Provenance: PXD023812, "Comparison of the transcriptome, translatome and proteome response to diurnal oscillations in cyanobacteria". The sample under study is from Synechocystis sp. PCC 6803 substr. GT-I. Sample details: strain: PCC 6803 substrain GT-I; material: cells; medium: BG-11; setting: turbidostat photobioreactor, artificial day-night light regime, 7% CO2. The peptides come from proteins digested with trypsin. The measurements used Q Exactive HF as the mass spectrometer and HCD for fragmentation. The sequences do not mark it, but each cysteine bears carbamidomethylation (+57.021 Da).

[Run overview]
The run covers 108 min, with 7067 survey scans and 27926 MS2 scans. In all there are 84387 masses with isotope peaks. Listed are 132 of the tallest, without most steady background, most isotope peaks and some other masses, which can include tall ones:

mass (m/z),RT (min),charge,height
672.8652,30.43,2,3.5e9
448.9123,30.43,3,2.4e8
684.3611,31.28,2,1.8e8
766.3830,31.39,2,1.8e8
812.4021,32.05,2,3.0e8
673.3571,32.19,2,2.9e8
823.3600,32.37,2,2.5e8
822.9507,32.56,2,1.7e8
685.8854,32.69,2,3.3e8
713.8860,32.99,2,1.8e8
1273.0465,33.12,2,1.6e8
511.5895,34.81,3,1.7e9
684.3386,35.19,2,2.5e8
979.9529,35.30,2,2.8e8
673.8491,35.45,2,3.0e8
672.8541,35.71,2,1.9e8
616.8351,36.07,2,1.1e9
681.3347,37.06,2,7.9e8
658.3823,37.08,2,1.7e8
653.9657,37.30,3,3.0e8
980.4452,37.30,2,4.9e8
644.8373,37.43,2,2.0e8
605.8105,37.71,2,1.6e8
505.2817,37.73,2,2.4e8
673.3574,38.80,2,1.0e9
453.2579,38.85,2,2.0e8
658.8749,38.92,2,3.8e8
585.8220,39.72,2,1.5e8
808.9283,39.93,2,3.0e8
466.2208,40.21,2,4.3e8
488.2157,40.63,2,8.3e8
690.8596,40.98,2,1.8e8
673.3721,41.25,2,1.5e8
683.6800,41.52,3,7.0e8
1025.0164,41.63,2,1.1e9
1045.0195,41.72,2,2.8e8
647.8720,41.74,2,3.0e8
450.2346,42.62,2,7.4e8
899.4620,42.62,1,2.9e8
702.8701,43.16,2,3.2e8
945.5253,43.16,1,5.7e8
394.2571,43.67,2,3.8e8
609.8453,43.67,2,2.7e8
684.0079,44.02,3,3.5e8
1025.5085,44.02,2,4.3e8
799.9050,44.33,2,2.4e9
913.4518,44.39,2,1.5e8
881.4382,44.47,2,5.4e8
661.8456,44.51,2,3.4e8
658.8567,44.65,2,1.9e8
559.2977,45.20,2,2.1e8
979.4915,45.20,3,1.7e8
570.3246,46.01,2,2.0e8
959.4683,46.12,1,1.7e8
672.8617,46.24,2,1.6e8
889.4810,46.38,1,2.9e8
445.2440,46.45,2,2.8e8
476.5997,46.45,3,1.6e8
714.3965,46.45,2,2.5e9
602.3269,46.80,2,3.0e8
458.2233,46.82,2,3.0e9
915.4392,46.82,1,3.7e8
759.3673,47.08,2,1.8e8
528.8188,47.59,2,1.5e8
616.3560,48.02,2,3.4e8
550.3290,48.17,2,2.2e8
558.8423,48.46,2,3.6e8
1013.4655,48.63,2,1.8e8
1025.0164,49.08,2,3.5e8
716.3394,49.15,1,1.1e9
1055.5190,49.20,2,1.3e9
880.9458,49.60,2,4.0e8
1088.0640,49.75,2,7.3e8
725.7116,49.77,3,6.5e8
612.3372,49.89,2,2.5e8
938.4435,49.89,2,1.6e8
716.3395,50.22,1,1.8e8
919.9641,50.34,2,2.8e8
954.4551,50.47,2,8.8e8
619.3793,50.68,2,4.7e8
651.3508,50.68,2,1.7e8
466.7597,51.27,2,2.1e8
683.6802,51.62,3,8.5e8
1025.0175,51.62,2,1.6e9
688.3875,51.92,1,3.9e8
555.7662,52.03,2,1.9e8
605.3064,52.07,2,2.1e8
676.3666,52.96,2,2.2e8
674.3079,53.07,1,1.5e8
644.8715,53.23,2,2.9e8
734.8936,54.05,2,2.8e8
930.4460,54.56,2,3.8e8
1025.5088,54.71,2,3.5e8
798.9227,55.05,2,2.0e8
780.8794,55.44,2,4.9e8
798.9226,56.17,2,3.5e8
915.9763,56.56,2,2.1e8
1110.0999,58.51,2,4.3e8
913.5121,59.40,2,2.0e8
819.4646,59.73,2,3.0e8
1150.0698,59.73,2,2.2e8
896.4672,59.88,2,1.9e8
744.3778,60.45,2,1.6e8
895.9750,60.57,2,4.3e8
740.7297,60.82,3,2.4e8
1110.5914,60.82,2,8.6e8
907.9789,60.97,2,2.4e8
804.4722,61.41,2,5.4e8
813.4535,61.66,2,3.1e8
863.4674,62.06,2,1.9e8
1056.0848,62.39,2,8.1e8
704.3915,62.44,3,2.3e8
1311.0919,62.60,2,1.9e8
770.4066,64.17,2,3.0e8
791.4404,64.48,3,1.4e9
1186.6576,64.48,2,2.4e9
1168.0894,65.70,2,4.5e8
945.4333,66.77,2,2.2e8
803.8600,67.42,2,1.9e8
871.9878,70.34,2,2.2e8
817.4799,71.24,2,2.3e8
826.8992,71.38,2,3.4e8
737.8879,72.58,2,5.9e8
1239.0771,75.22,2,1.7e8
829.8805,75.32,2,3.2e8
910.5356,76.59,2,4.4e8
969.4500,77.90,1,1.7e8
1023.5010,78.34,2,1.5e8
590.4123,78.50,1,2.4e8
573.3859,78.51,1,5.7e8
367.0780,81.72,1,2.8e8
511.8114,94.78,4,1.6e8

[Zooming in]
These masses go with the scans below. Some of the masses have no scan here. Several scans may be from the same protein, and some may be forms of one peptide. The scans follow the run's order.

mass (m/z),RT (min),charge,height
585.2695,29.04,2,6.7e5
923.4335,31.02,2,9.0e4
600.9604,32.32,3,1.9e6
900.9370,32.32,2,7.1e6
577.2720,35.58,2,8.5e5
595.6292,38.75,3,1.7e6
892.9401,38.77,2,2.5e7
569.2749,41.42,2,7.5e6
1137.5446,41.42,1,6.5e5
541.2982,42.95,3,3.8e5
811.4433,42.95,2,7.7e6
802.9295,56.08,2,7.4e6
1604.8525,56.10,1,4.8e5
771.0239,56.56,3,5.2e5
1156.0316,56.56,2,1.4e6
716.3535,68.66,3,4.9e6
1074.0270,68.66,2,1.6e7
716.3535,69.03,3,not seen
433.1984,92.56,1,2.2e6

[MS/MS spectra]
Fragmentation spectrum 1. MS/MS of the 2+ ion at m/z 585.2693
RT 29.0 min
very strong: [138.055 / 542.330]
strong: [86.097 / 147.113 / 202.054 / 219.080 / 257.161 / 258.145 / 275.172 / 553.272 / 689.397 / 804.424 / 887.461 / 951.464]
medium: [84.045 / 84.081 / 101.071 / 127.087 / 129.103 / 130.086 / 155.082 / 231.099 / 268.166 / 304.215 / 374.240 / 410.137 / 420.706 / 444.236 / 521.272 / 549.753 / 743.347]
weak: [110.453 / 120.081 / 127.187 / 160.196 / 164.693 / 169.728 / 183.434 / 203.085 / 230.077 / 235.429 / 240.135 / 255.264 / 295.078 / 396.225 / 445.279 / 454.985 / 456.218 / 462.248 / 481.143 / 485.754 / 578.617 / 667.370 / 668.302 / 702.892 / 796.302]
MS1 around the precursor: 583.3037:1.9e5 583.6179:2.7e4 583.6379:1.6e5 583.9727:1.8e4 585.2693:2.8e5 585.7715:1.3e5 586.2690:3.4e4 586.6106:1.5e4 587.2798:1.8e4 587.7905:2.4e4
Matched peaks: 147.113 is y1+ +K; 275.172 is y2+ +Q; 374.240 is y3+ +V; 445.279 is y4+ +A; 542.330 is y5+ +P; 689.397 is y6+ +F; 804.424 is y7+ +D; 951.464 is y8+ +M(ox); 549.753 is y9++ +M(ox); 219.080 is b2+ +AM(ox); 481.143 is b4+ +M(ox)D; 796.302 is b7+ +FPA; 129.103 is y1-H2O+; 130.086 is y1-NH3+; 257.161 is y2-H2O+; 258.145 is y2-NH3+; 887.461 is y8-CH4SO+; 155.082 is b2-CH4SO+; 553.272 is precursor-CH4SO++; 268.166 is PAV internal; 295.078 is M(ox)M(ox) internal; 396.225 is PAVQ internal; 410.137 is M(ox)DF internal; 84.045 is immonium Q-NH3; 84.081 is immonium K-NH3; 101.071 is immonium Q; 120.081 is immonium F
Candidate: AM(ox)M(ox)DFPAVQK
Est. probability: 0.99

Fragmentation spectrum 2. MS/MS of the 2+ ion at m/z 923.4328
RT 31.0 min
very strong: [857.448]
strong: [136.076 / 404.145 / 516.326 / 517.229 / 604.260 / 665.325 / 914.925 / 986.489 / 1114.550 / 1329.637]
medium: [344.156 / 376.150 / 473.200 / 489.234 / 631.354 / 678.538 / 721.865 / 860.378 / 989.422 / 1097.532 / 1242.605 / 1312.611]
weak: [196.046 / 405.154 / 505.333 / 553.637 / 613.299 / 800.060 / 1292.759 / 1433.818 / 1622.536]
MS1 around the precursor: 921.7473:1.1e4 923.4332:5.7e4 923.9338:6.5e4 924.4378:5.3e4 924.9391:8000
Matched peaks: 516.326 is y4+; 631.354 is y5+ +D; 857.448 is y7+ +PE; 986.489 is y8+ +E; 1114.550 is y9+ +Q; 1242.605 is y10+ +Q; 1329.637 is y11+ +S; 665.325 is y11++; 721.865 is y12++ +L; 404.145 is b3+ +(pyro)-QEY; 517.229 is b4+ +L; 604.260 is b5+ +S; 860.378 is b7+ +QQ; 989.422 is b8+ +E; 1097.532 is y9-NH3+; 613.299 is y10-NH3++; 1312.611 is y11-NH3+; 376.150 is a3+; 489.234 is a4+; 914.925 is precursor-NH3++; 344.156 is SQQ internal; 473.200 is SQQE internal; 136.076 is immonium Y
Candidate: (pyro)-QEYLSQQEPEDNRVK
Est. probability: 0.99

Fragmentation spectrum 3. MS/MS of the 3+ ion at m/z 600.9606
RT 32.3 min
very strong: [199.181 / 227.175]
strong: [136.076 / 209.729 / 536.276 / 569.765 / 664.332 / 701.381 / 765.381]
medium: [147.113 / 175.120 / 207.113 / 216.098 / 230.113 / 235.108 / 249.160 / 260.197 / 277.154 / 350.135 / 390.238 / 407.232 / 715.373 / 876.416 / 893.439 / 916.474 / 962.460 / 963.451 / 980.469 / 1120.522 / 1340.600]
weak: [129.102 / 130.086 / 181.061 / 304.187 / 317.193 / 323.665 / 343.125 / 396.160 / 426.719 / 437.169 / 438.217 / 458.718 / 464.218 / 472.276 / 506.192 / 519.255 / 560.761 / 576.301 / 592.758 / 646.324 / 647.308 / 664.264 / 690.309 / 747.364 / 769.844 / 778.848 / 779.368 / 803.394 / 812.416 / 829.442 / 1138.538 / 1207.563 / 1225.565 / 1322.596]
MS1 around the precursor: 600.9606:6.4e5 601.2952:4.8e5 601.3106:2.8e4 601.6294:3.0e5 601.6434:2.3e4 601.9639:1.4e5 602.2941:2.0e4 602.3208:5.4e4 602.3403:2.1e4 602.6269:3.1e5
Matched peaks: 147.113 is y1+ +K; 260.197 is y2+ +L; 407.232 is y3+ +M(ox); 536.276 is y4+ +E; 664.332 is y5+ +Q; 765.381 is y6+ +T; 893.439 is y7+ +Q; 980.469 is y8+ +S; 1138.538 is y10+ +GT; 1225.565 is y11+ +S; 1340.600 is y12+ +D; 227.175 is b2+ +IL; 390.238 is b3+ +Y; 576.301 is b5+ +AD; 129.102 is y1-H2O+; 130.086 is y1-NH3+; 472.276 is y4-CH4SO+; 646.324 is y5-H2O+; 647.308 is y5-NH3+; 323.665 is y5-H2O++; 701.381 is y6-CH4SO+; 747.364 is y6-H2O+; 829.442 is y7-CH4SO+; 876.416 is y7-NH3+; 438.217 is y7-H2O++; 916.474 is y8-CH4SO+; 962.460 is y8-H2O+; 963.451 is y8-NH3+; 1207.563 is y11-H2O+; 1322.596 is y12-H2O+; 778.848 is y14-H2O++; 803.394 is b8-H2O+; 1120.522 is b11-NH3+; 199.181 is a2+; 207.113 is YA-CO internal; 216.098 is SQ internal; 230.113 is QT internal; 235.108 is YA internal; 249.160 is LY-CO internal; 277.154 is LY internal; 350.135 is YAD internal; 437.169 is YADS internal; 506.192 is TQEM(ox) internal; 136.076 is immonium Y
Candidate: ILYADSGTSQTQEM(ox)LK
Est. probability: 0.99

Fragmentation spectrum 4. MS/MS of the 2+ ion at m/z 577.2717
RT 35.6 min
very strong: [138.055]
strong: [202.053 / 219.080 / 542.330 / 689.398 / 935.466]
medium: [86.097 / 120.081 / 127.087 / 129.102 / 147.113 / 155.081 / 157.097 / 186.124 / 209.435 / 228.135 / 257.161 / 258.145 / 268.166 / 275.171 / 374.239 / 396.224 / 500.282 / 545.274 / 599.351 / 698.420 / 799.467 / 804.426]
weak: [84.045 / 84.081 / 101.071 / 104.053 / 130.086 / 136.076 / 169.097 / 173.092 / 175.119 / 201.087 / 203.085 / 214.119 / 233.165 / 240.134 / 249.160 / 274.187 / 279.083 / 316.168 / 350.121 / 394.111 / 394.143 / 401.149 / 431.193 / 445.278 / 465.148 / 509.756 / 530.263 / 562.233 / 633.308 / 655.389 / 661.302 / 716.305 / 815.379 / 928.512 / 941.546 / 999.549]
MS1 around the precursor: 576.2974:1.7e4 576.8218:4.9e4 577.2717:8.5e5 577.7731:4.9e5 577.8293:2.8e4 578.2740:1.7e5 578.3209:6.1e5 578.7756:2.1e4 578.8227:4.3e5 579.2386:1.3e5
Compared with scan 1, this peptide measures about 16.00 Da lighter. Shared peaks include that scan's b2+, y1+, y2+, y3+, y4+, y5+, y6+ and y7+. Moved by the same mass: scan 1's b4+ to 465.148, y8+ to 935.466.
Matched peaks: 147.113 is y1+ +K; 275.171 is y2+ +Q; 374.239 is y3+ +V; 445.278 is y4+ +A; 542.330 is y5+ +P; 689.398 is y6+ +F; 804.426 is y7+ +D; 935.466 is y8+ +M; 219.080 is b2+ +AM(ox); 350.121 is b3+ +M; 465.148 is b4+ +D; 129.102 is y1-H2O+; 130.086 is y1-NH3+; 257.161 is y2-H2O+; 258.145 is y2-NH3+; 155.081 is b2-CH4SO+; 401.149 is b4-CH4SO+; 716.305 is b7-CH4SO+; 815.379 is b8-CH4SO+; 545.274 is precursor-CH4SO++; 268.166 is PAV internal; 316.168 is FPA internal; 394.111 is M(ox)MD internal; 394.143 is MDF internal; 396.224 is PAVQ internal; 431.193 is DFPA internal; 84.045 is immonium Q-NH3; 84.081 is immonium K-NH3; 101.071 is immonium Q; 104.053 is immonium M; 120.081 is immonium F
Candidate: AM(ox)MDFPAVQK
Est. probability: 0.99

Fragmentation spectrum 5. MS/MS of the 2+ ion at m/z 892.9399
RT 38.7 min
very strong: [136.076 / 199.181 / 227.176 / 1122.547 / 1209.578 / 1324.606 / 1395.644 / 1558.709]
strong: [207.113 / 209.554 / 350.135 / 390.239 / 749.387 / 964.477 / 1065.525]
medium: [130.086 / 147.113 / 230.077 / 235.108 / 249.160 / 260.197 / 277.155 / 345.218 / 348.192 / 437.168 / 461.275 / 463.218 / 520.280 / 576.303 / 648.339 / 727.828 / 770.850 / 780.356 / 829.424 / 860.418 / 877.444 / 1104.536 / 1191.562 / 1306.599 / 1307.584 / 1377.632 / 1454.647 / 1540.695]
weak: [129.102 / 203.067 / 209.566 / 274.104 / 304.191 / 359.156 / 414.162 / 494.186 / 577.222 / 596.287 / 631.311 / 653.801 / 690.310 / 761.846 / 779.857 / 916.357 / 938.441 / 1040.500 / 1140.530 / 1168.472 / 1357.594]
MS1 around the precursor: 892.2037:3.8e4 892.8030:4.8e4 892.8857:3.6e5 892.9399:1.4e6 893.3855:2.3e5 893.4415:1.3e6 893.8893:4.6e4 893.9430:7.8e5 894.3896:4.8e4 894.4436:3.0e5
Against scan 3, this peptide measures about 15.99 Da lighter. Recurring here: that scan's b2+, b3+, b5+, y1+ and y2+. Shifted by that mass: scan 3's y4+ to 520.280, y5+ to 648.339, y6+ to 749.387, y7+ to 877.444, y8+ to 964.477.
Matched peaks: 147.113 is y1+ +K; 260.197 is y2+ +L; 520.280 is y4+ +EM; 648.339 is y5+ +Q; 749.387 is y6+ +T; 877.444 is y7+ +Q; 964.477 is y8+ +S; 1065.525 is y9+ +T; 1122.547 is y10+ +G; 1209.578 is y11+ +S; 1324.606 is y12+ +D; 1395.644 is y13+ +A; 1558.709 is y14+ +Y; 779.857 is y14++; 227.176 is b2+ +IL; 390.239 is b3+ +Y; 461.275 is b4+ +A; 576.303 is b5+ +D; 129.102 is y1-H2O+; 130.086 is y1-NH3+; 631.311 is y5-NH3+; 860.418 is y7-NH3+; 1104.536 is y10-H2O+; 1191.562 is y11-H2O+; 596.287 is y11-H2O++; 1306.599 is y12-H2O+; 1307.584 is y12-NH3+; 653.801 is y12-H2O++; 1540.695 is y14-H2O+; 770.850 is y14-H2O++; 199.181 is a2+; 203.067 is DS internal; 207.113 is YA-CO internal; 235.108 is YA internal; 249.160 is LY-CO internal; 274.104 is ADS internal; 277.155 is LY internal; 348.192 is LYA internal; 350.135 is YAD internal; 359.156 is TQE internal; 437.168 is YADS internal; 463.218 is LYAD internal; 136.076 is immonium Y
Candidate: ILYADSGTSQTQEMLK
Est. probability: 0.99

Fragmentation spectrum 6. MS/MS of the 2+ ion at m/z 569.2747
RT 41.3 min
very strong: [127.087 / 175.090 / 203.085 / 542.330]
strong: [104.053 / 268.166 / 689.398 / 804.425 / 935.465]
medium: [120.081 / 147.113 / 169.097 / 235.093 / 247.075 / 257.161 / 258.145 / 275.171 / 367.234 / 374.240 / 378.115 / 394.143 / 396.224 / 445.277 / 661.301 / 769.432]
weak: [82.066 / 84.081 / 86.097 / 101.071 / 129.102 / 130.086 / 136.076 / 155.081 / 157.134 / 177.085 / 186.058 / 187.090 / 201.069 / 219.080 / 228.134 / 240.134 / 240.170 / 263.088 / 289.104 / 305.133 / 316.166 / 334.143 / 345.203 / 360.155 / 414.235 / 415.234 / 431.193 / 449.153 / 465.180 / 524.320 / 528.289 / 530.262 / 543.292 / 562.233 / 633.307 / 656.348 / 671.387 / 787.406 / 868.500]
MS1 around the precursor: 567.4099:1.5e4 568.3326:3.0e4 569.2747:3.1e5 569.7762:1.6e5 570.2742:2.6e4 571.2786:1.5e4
Against scan 4, the neutral mass is about 15.99 Da lighter. The peaks in common include scan 4's y1+, y2+, y3+, y4+, y5+, y6+, y7+ and y8+. Shifted by that mass: that scan's b2+ to 203.085, b4+ to 449.153.
Matched peaks: 147.113 is y1+ +K; 275.171 is y2+ +Q; 374.240 is y3+ +V; 445.277 is y4+ +A; 542.330 is y5+ +P; 689.398 is y6+ +F; 345.203 is y6++; 804.425 is y7+ +D; 935.465 is y8+ +M; 203.085 is b2+ +AM; 449.153 is b4+ +MD; 129.102 is y1-H2O+; 130.086 is y1-NH3+; 257.161 is y2-H2O+; 258.145 is y2-NH3+; 787.406 is y7-NH3+; 175.090 is a2+; 169.097 is PA internal; 219.080 is MD-CO internal; 228.134 is VQ internal; 235.093 is MM-CO internal; 247.075 is MD internal; 263.088 is MM internal; 268.166 is PAV internal; 316.166 is FPA internal; 360.155 is DFP internal; 378.115 is MMD internal; 394.143 is MDF internal; 396.224 is PAVQ internal; 415.234 is FPAV internal; 431.193 is DFPA internal; 84.081 is immonium K-NH3; 101.071 is immonium Q; 104.053 is immonium M; 120.081 is immonium F
Candidate: AMMDFPAVQK
Est. probability: 0.99

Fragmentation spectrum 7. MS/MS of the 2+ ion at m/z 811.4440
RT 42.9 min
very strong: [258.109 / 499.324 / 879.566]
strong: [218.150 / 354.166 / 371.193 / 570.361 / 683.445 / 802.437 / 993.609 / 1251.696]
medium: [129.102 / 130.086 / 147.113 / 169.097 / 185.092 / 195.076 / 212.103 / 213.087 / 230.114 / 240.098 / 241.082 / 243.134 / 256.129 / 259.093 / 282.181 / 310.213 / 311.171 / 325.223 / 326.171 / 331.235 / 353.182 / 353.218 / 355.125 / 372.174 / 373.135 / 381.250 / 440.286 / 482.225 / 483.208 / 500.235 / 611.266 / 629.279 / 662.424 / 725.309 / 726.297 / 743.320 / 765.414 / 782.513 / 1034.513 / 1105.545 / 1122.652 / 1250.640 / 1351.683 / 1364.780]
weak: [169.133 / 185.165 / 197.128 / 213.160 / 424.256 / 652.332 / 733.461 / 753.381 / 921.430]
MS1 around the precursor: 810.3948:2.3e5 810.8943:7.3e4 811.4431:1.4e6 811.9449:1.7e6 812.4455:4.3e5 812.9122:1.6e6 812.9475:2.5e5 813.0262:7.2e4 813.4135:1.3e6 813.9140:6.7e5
Matched peaks: 147.113 is y1+ +K; 218.150 is y2+ +A; 331.235 is y3+ +I; 499.324 is y5+ +PA; 570.361 is y6+ +A; 683.445 is y7+ +L; 782.513 is y8+ +V; 879.566 is y9+ +P; 440.286 is y9++; 993.609 is y10+ +N; 1122.652 is y11+ +E; 1251.696 is y12+ +E; 1364.780 is y13+ +I; 258.109 is b2+ +QE; 371.193 is b3+ +I; 500.235 is b4+ +E; 629.279 is b5+ +E; 743.320 is b6+ +N; 129.102 is y1-H2O+; 130.086 is y1-NH3+; 240.098 is b2-H2O+; 241.082 is b2-NH3+; 353.182 is b3-H2O+; 354.166 is b3-NH3+; 482.225 is b4-H2O+; 483.208 is b4-NH3+; 611.266 is b5-H2O+; 725.309 is b6-H2O+; 726.297 is b6-NH3+; 921.430 is b8-H2O+; 1034.513 is b9-H2O+; 1105.545 is b10-H2O+; 230.114 is a2+; 802.437 is precursor-H2O++; 169.097 is AP internal; 169.133 is PV-CO internal; 185.165 is VL-CO internal; 197.128 is PV internal; 212.103 is NP internal; 213.160 is VL internal; 243.134 is EI internal; 259.093 is EE internal; 282.181 is LAP internal; 310.213 is PVL internal; 311.171 is NPV internal; 353.218 is LAPA internal; 355.125 is EEN-H2O internal; 372.174 is EIE internal; 373.135 is EEN internal; 381.250 is PVLA internal; 424.256 is NPVL internal
Candidate: QEIEENPVLAPAIAK
Est. probability: 0.99

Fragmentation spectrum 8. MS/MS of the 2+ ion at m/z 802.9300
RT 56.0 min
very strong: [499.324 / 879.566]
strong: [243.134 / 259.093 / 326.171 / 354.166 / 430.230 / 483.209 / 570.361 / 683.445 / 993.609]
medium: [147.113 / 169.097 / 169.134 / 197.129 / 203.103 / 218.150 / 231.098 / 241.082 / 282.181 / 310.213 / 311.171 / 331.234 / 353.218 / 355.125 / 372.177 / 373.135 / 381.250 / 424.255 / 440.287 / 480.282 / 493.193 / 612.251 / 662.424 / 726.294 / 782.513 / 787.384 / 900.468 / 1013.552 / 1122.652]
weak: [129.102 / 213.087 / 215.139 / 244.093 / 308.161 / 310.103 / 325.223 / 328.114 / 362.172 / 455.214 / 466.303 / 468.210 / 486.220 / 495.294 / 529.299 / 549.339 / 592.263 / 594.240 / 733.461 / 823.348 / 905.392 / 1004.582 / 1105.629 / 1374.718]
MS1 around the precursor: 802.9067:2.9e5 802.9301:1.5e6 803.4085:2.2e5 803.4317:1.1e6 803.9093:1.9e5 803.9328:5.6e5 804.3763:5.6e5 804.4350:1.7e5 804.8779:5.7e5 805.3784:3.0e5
Relative to scan 7, this peptide measures about 17.03 Da lighter. Recurring here: that scan's y5+, y6+, y7+, y8+, y9+, y9++, y10+ and y11+. Moved by the same mass: that scan's b2+ to 241.082, b3+ to 354.166, b4+ to 483.209, b5+ to 612.251, b6+ to 726.294.
Matched peaks: 147.113 is y1+ +K; 218.150 is y2+ +A; 331.234 is y3+ +I; 499.324 is y5+ +PA; 570.361 is y6+ +A; 683.445 is y7+ +L; 782.513 is y8+ +V; 879.566 is y9+ +P; 440.287 is y9++; 993.609 is y10+ +N; 1122.652 is y11+ +E; 241.082 is b2+ +(pyro)-QE; 354.166 is b3+ +I; 483.209 is b4+ +E; 612.251 is b5+ +E; 726.294 is b6+ +N; 823.348 is b7+ +P; 129.102 is y1-H2O+; 1105.629 is y11-NH3+; 594.240 is b5-H2O+; 905.392 is b8-NH3+; 213.087 is a2+; 326.171 is a3+; 455.214 is a4+; 169.097 is AP internal; 169.134 is PV-CO internal; 197.129 is PV internal; 215.139 is EI-CO internal; 243.134 is EI internal; 244.093 is EN internal; 259.093 is EE internal; 282.181 is LAP internal; 310.213 is PVL internal; 311.171 is NPV internal; 353.218 is LAPA internal; 355.125 is EEN-H2O internal; 372.177 is EIE internal; 373.135 is EEN internal; 381.250 is PVLA internal; 424.255 is NPVL internal; 486.220 is IEEN internal; 549.339 is PVLAPA internal
Candidate: (pyro)-QEIEENPVLAPAIAK
Est. probability: 0.99
Another precursor seems to contribute: TEFDVILEEVPADK, 2+, precursor 802.91. Ions: 231.098 is b2+; 430.230 is y4+; 493.193 is b4+; 529.299 is y5+; 592.263 is b5+; 787.384 is y7+; 900.468 is y8+; 1013.552 is y9+; 1374.718 is y12+

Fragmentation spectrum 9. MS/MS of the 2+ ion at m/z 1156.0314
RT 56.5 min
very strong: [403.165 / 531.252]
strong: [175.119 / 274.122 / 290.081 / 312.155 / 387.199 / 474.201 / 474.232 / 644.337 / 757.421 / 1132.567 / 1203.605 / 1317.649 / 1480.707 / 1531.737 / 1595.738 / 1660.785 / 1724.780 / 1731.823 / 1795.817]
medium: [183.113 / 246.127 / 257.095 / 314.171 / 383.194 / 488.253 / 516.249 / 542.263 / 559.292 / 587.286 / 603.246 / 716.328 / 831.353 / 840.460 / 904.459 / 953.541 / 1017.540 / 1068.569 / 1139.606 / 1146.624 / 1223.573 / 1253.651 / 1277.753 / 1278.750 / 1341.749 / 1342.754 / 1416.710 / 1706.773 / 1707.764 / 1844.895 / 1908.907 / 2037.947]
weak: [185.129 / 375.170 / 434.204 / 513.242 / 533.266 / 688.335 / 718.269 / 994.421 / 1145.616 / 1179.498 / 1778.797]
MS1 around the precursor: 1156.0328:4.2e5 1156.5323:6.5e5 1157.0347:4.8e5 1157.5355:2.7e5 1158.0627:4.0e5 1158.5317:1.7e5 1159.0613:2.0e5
Matched peaks: 175.119 is y1+ +R; 387.199 is y3+ +PD; 474.232 is y4+ +S; 531.252 is y5+ +G; 644.337 is y6+ +L; 757.421 is y7+ +L; 904.459 is y8+ +M(ox); 1017.540 is y9+ +L; 1132.567 is y10+ +D; 1203.605 is y11+ +A; 1317.649 is y12+ +N; 1480.707 is y13+ +Y; 1595.738 is y14+ +D; 1724.780 is y15+ +E; 1795.817 is y16+ +A; 1908.907 is y17+ +L; 2037.947 is y18+ +E; 274.122 is b2+ +LC; 403.165 is b3+ +E; 516.249 is b4+ +L; 587.286 is b5+ +A; 716.328 is b6+ +E; 831.353 is b7+ +D; 994.421 is b8+ +Y; 1179.498 is b10+ +NA; 513.242 is y5-H2O+; 840.460 is y8-CH4SO+; 953.541 is y9-CH4SO+; 1068.569 is y10-CH4SO+; 1139.606 is y11-CH4SO+; 1253.651 is y12-CH4SO+; 1416.710 is y13-CH4SO+; 1531.737 is y14-CH4SO+; 1660.785 is y15-CH4SO+; 1706.773 is y15-H2O+; 1707.764 is y15-NH3+; 1731.823 is y16-CH4SO+; 1778.797 is y16-NH3+; 1844.895 is y17-CH4SO+; 246.127 is a2+; 375.170 is a3+; 488.253 is a4+; 559.292 is a5+; 688.335 is a6+; 185.129 is LA internal; 290.081 is CE internal; 314.171 is ELA internal; 474.201 is CELA internal
Candidate: LCELAEDYNADLM(ox)LLGSPDR
Est. probability: 0.99

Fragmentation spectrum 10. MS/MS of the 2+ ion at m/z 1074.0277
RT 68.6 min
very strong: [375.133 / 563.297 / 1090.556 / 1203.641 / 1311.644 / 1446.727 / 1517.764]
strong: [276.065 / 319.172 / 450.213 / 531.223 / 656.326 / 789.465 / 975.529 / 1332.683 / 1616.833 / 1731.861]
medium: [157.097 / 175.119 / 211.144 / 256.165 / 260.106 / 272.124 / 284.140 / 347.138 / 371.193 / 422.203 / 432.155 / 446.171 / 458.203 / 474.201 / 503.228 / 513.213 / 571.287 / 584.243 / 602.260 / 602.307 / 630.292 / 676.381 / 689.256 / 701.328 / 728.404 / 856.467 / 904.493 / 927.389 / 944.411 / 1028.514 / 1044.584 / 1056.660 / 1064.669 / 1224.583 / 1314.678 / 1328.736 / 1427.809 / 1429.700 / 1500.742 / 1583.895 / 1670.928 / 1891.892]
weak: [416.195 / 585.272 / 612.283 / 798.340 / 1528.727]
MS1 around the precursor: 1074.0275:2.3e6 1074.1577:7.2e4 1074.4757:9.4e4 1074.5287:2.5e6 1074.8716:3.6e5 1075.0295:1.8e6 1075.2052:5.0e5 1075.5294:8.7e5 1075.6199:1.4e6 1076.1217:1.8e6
Matched peaks: 175.119 is y1+ +R; 319.172 is y3+ +GS; 450.213 is y4+ +M; 563.297 is y5+ +I; 676.381 is y6+ +I; 789.465 is y7+ +L; 904.493 is y8+ +D; 975.529 is y9+ +A; 1090.556 is y10+ +D; 1203.641 is y11+ +I; 1332.683 is y12+ +E; 1446.727 is y13+ +N; 1517.764 is y14+ +A; 1616.833 is y15+ +V; 1731.861 is y16+ +D; 1891.892 is y17+ +C; 157.097 is b2+ +GV; 256.165 is b3+ +V; 416.195 is b4+ +C; 531.223 is b5+ +D; 630.292 is b6+ +V; 701.328 is b7+ +A; 944.411 is b9+ +NE; 1314.678 is y12-H2O+; 1429.700 is y13-NH3+; 1500.742 is y14-NH3+; 513.213 is b5-H2O+; 612.283 is b6-H2O+; 798.340 is b8-NH3+; 927.389 is b9-NH3+; 503.228 is a5+; 260.106 is VC internal; 276.065 is CD internal; 375.133 is VCD internal; 446.171 is CDVA internal; 474.201 is VVCD internal
Candidate: GVVCDVANEIDADLIIMGSR
Est. probability: 0.99

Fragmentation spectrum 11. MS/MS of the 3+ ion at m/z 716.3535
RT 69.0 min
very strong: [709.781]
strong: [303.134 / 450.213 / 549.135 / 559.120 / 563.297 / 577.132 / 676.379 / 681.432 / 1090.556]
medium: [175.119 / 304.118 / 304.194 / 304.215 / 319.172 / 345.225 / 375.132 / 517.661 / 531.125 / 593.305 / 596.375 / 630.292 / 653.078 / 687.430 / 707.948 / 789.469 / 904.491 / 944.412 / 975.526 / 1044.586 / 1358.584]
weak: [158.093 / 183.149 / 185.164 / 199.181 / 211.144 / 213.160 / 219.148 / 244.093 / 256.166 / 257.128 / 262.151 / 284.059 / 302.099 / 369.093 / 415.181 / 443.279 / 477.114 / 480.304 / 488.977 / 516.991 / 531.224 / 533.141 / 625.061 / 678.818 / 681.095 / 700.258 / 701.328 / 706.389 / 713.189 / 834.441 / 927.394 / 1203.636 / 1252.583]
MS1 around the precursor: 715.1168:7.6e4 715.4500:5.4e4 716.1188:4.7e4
The same neutral mass as scan 10, in a different charge state and at about the same time. Shared peaks include scan 10's y4+, y5+, y6+, y7+, y8+, y9+, y10+ and y11+.
Matched peaks: 175.119 is y1+ +R; 262.151 is y2+ +S; 319.172 is y3+ +G; 450.213 is y4+ +M; 563.297 is y5+ +I; 676.379 is y6+ +I; 789.469 is y7+ +L; 904.491 is y8+ +D; 975.526 is y9+ +A; 1090.556 is y10+ +D; 1203.636 is y11+ +I; 256.166 is b3+ +GVV; 531.224 is b5+ +CD; 630.292 is b6+ +V; 701.328 is b7+ +A; 944.412 is b9+ +NE; 1358.584 is b13+; 158.093 is y1-NH3+; 927.394 is b9-NH3+; 302.099 is DAD internal; 375.132 is VCD internal; 415.181 is IDAD internal
Candidate: GVVCDVANEIDADLIIMGSR
Est. probability: 0.99

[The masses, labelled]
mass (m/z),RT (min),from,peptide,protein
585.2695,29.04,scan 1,AM(ox)M(ox)DFPAVQK,Slr0244 protein (P72700)
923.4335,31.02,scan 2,(pyro)-QEYLSQQEPEDNRVK,Slr1512 protein (P73953)
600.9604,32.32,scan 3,ILYADSGTSQTQEM(ox)LK,Slr0244 protein (P72700)
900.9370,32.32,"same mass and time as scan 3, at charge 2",ILYADSGTSQTQEM(ox)LK,Slr0244 protein (P72700)
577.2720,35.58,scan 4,AM(ox)MDFPAVQK,Slr0244 protein (P72700)
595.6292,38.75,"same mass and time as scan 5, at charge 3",ILYADSGTSQTQEMLK,Slr0244 protein (P72700)
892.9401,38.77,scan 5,ILYADSGTSQTQEMLK,Slr0244 protein (P72700)
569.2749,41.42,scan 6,AMMDFPAVQK,Slr0244 protein (P72700)
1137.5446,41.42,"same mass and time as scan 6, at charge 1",AMMDFPAVQK,Slr0244 protein (P72700)
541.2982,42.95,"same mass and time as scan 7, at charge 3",QEIEENPVLAPAIAK,Slr0244 protein (P72700)
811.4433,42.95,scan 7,QEIEENPVLAPAIAK,Slr0244 protein (P72700)
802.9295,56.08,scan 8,(pyro)-QEIEENPVLAPAIAK,Slr0244 protein (P72700)
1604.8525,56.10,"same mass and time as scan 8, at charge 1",(pyro)-QEIEENPVLAPAIAK,Slr0244 protein (P72700)
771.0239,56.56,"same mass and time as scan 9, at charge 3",LCELAEDYNADLM(ox)LLGSPDR,Slr0244 protein (P72700)
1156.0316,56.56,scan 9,LCELAEDYNADLM(ox)LLGSPDR,Slr0244 protein (P72700)
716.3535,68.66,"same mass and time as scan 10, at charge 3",GVVCDVANEIDADLIIMGSR,Slr0244 protein (P72700)
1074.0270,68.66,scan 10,GVVCDVANEIDADLIIMGSR,Slr0244 protein (P72700)
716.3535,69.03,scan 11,GVVCDVANEIDADLIIMGSR,Slr0244 protein (P72700)
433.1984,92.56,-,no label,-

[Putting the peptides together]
- Scans 1, 3, 4, 5, 6, 7, 8, 9, 10 and 11: 5 peptides of Slr0244 protein (slr0244, P72700). These scans cover residues 5-30, 84-103, 191-205 and 226-245 of its 284 residues.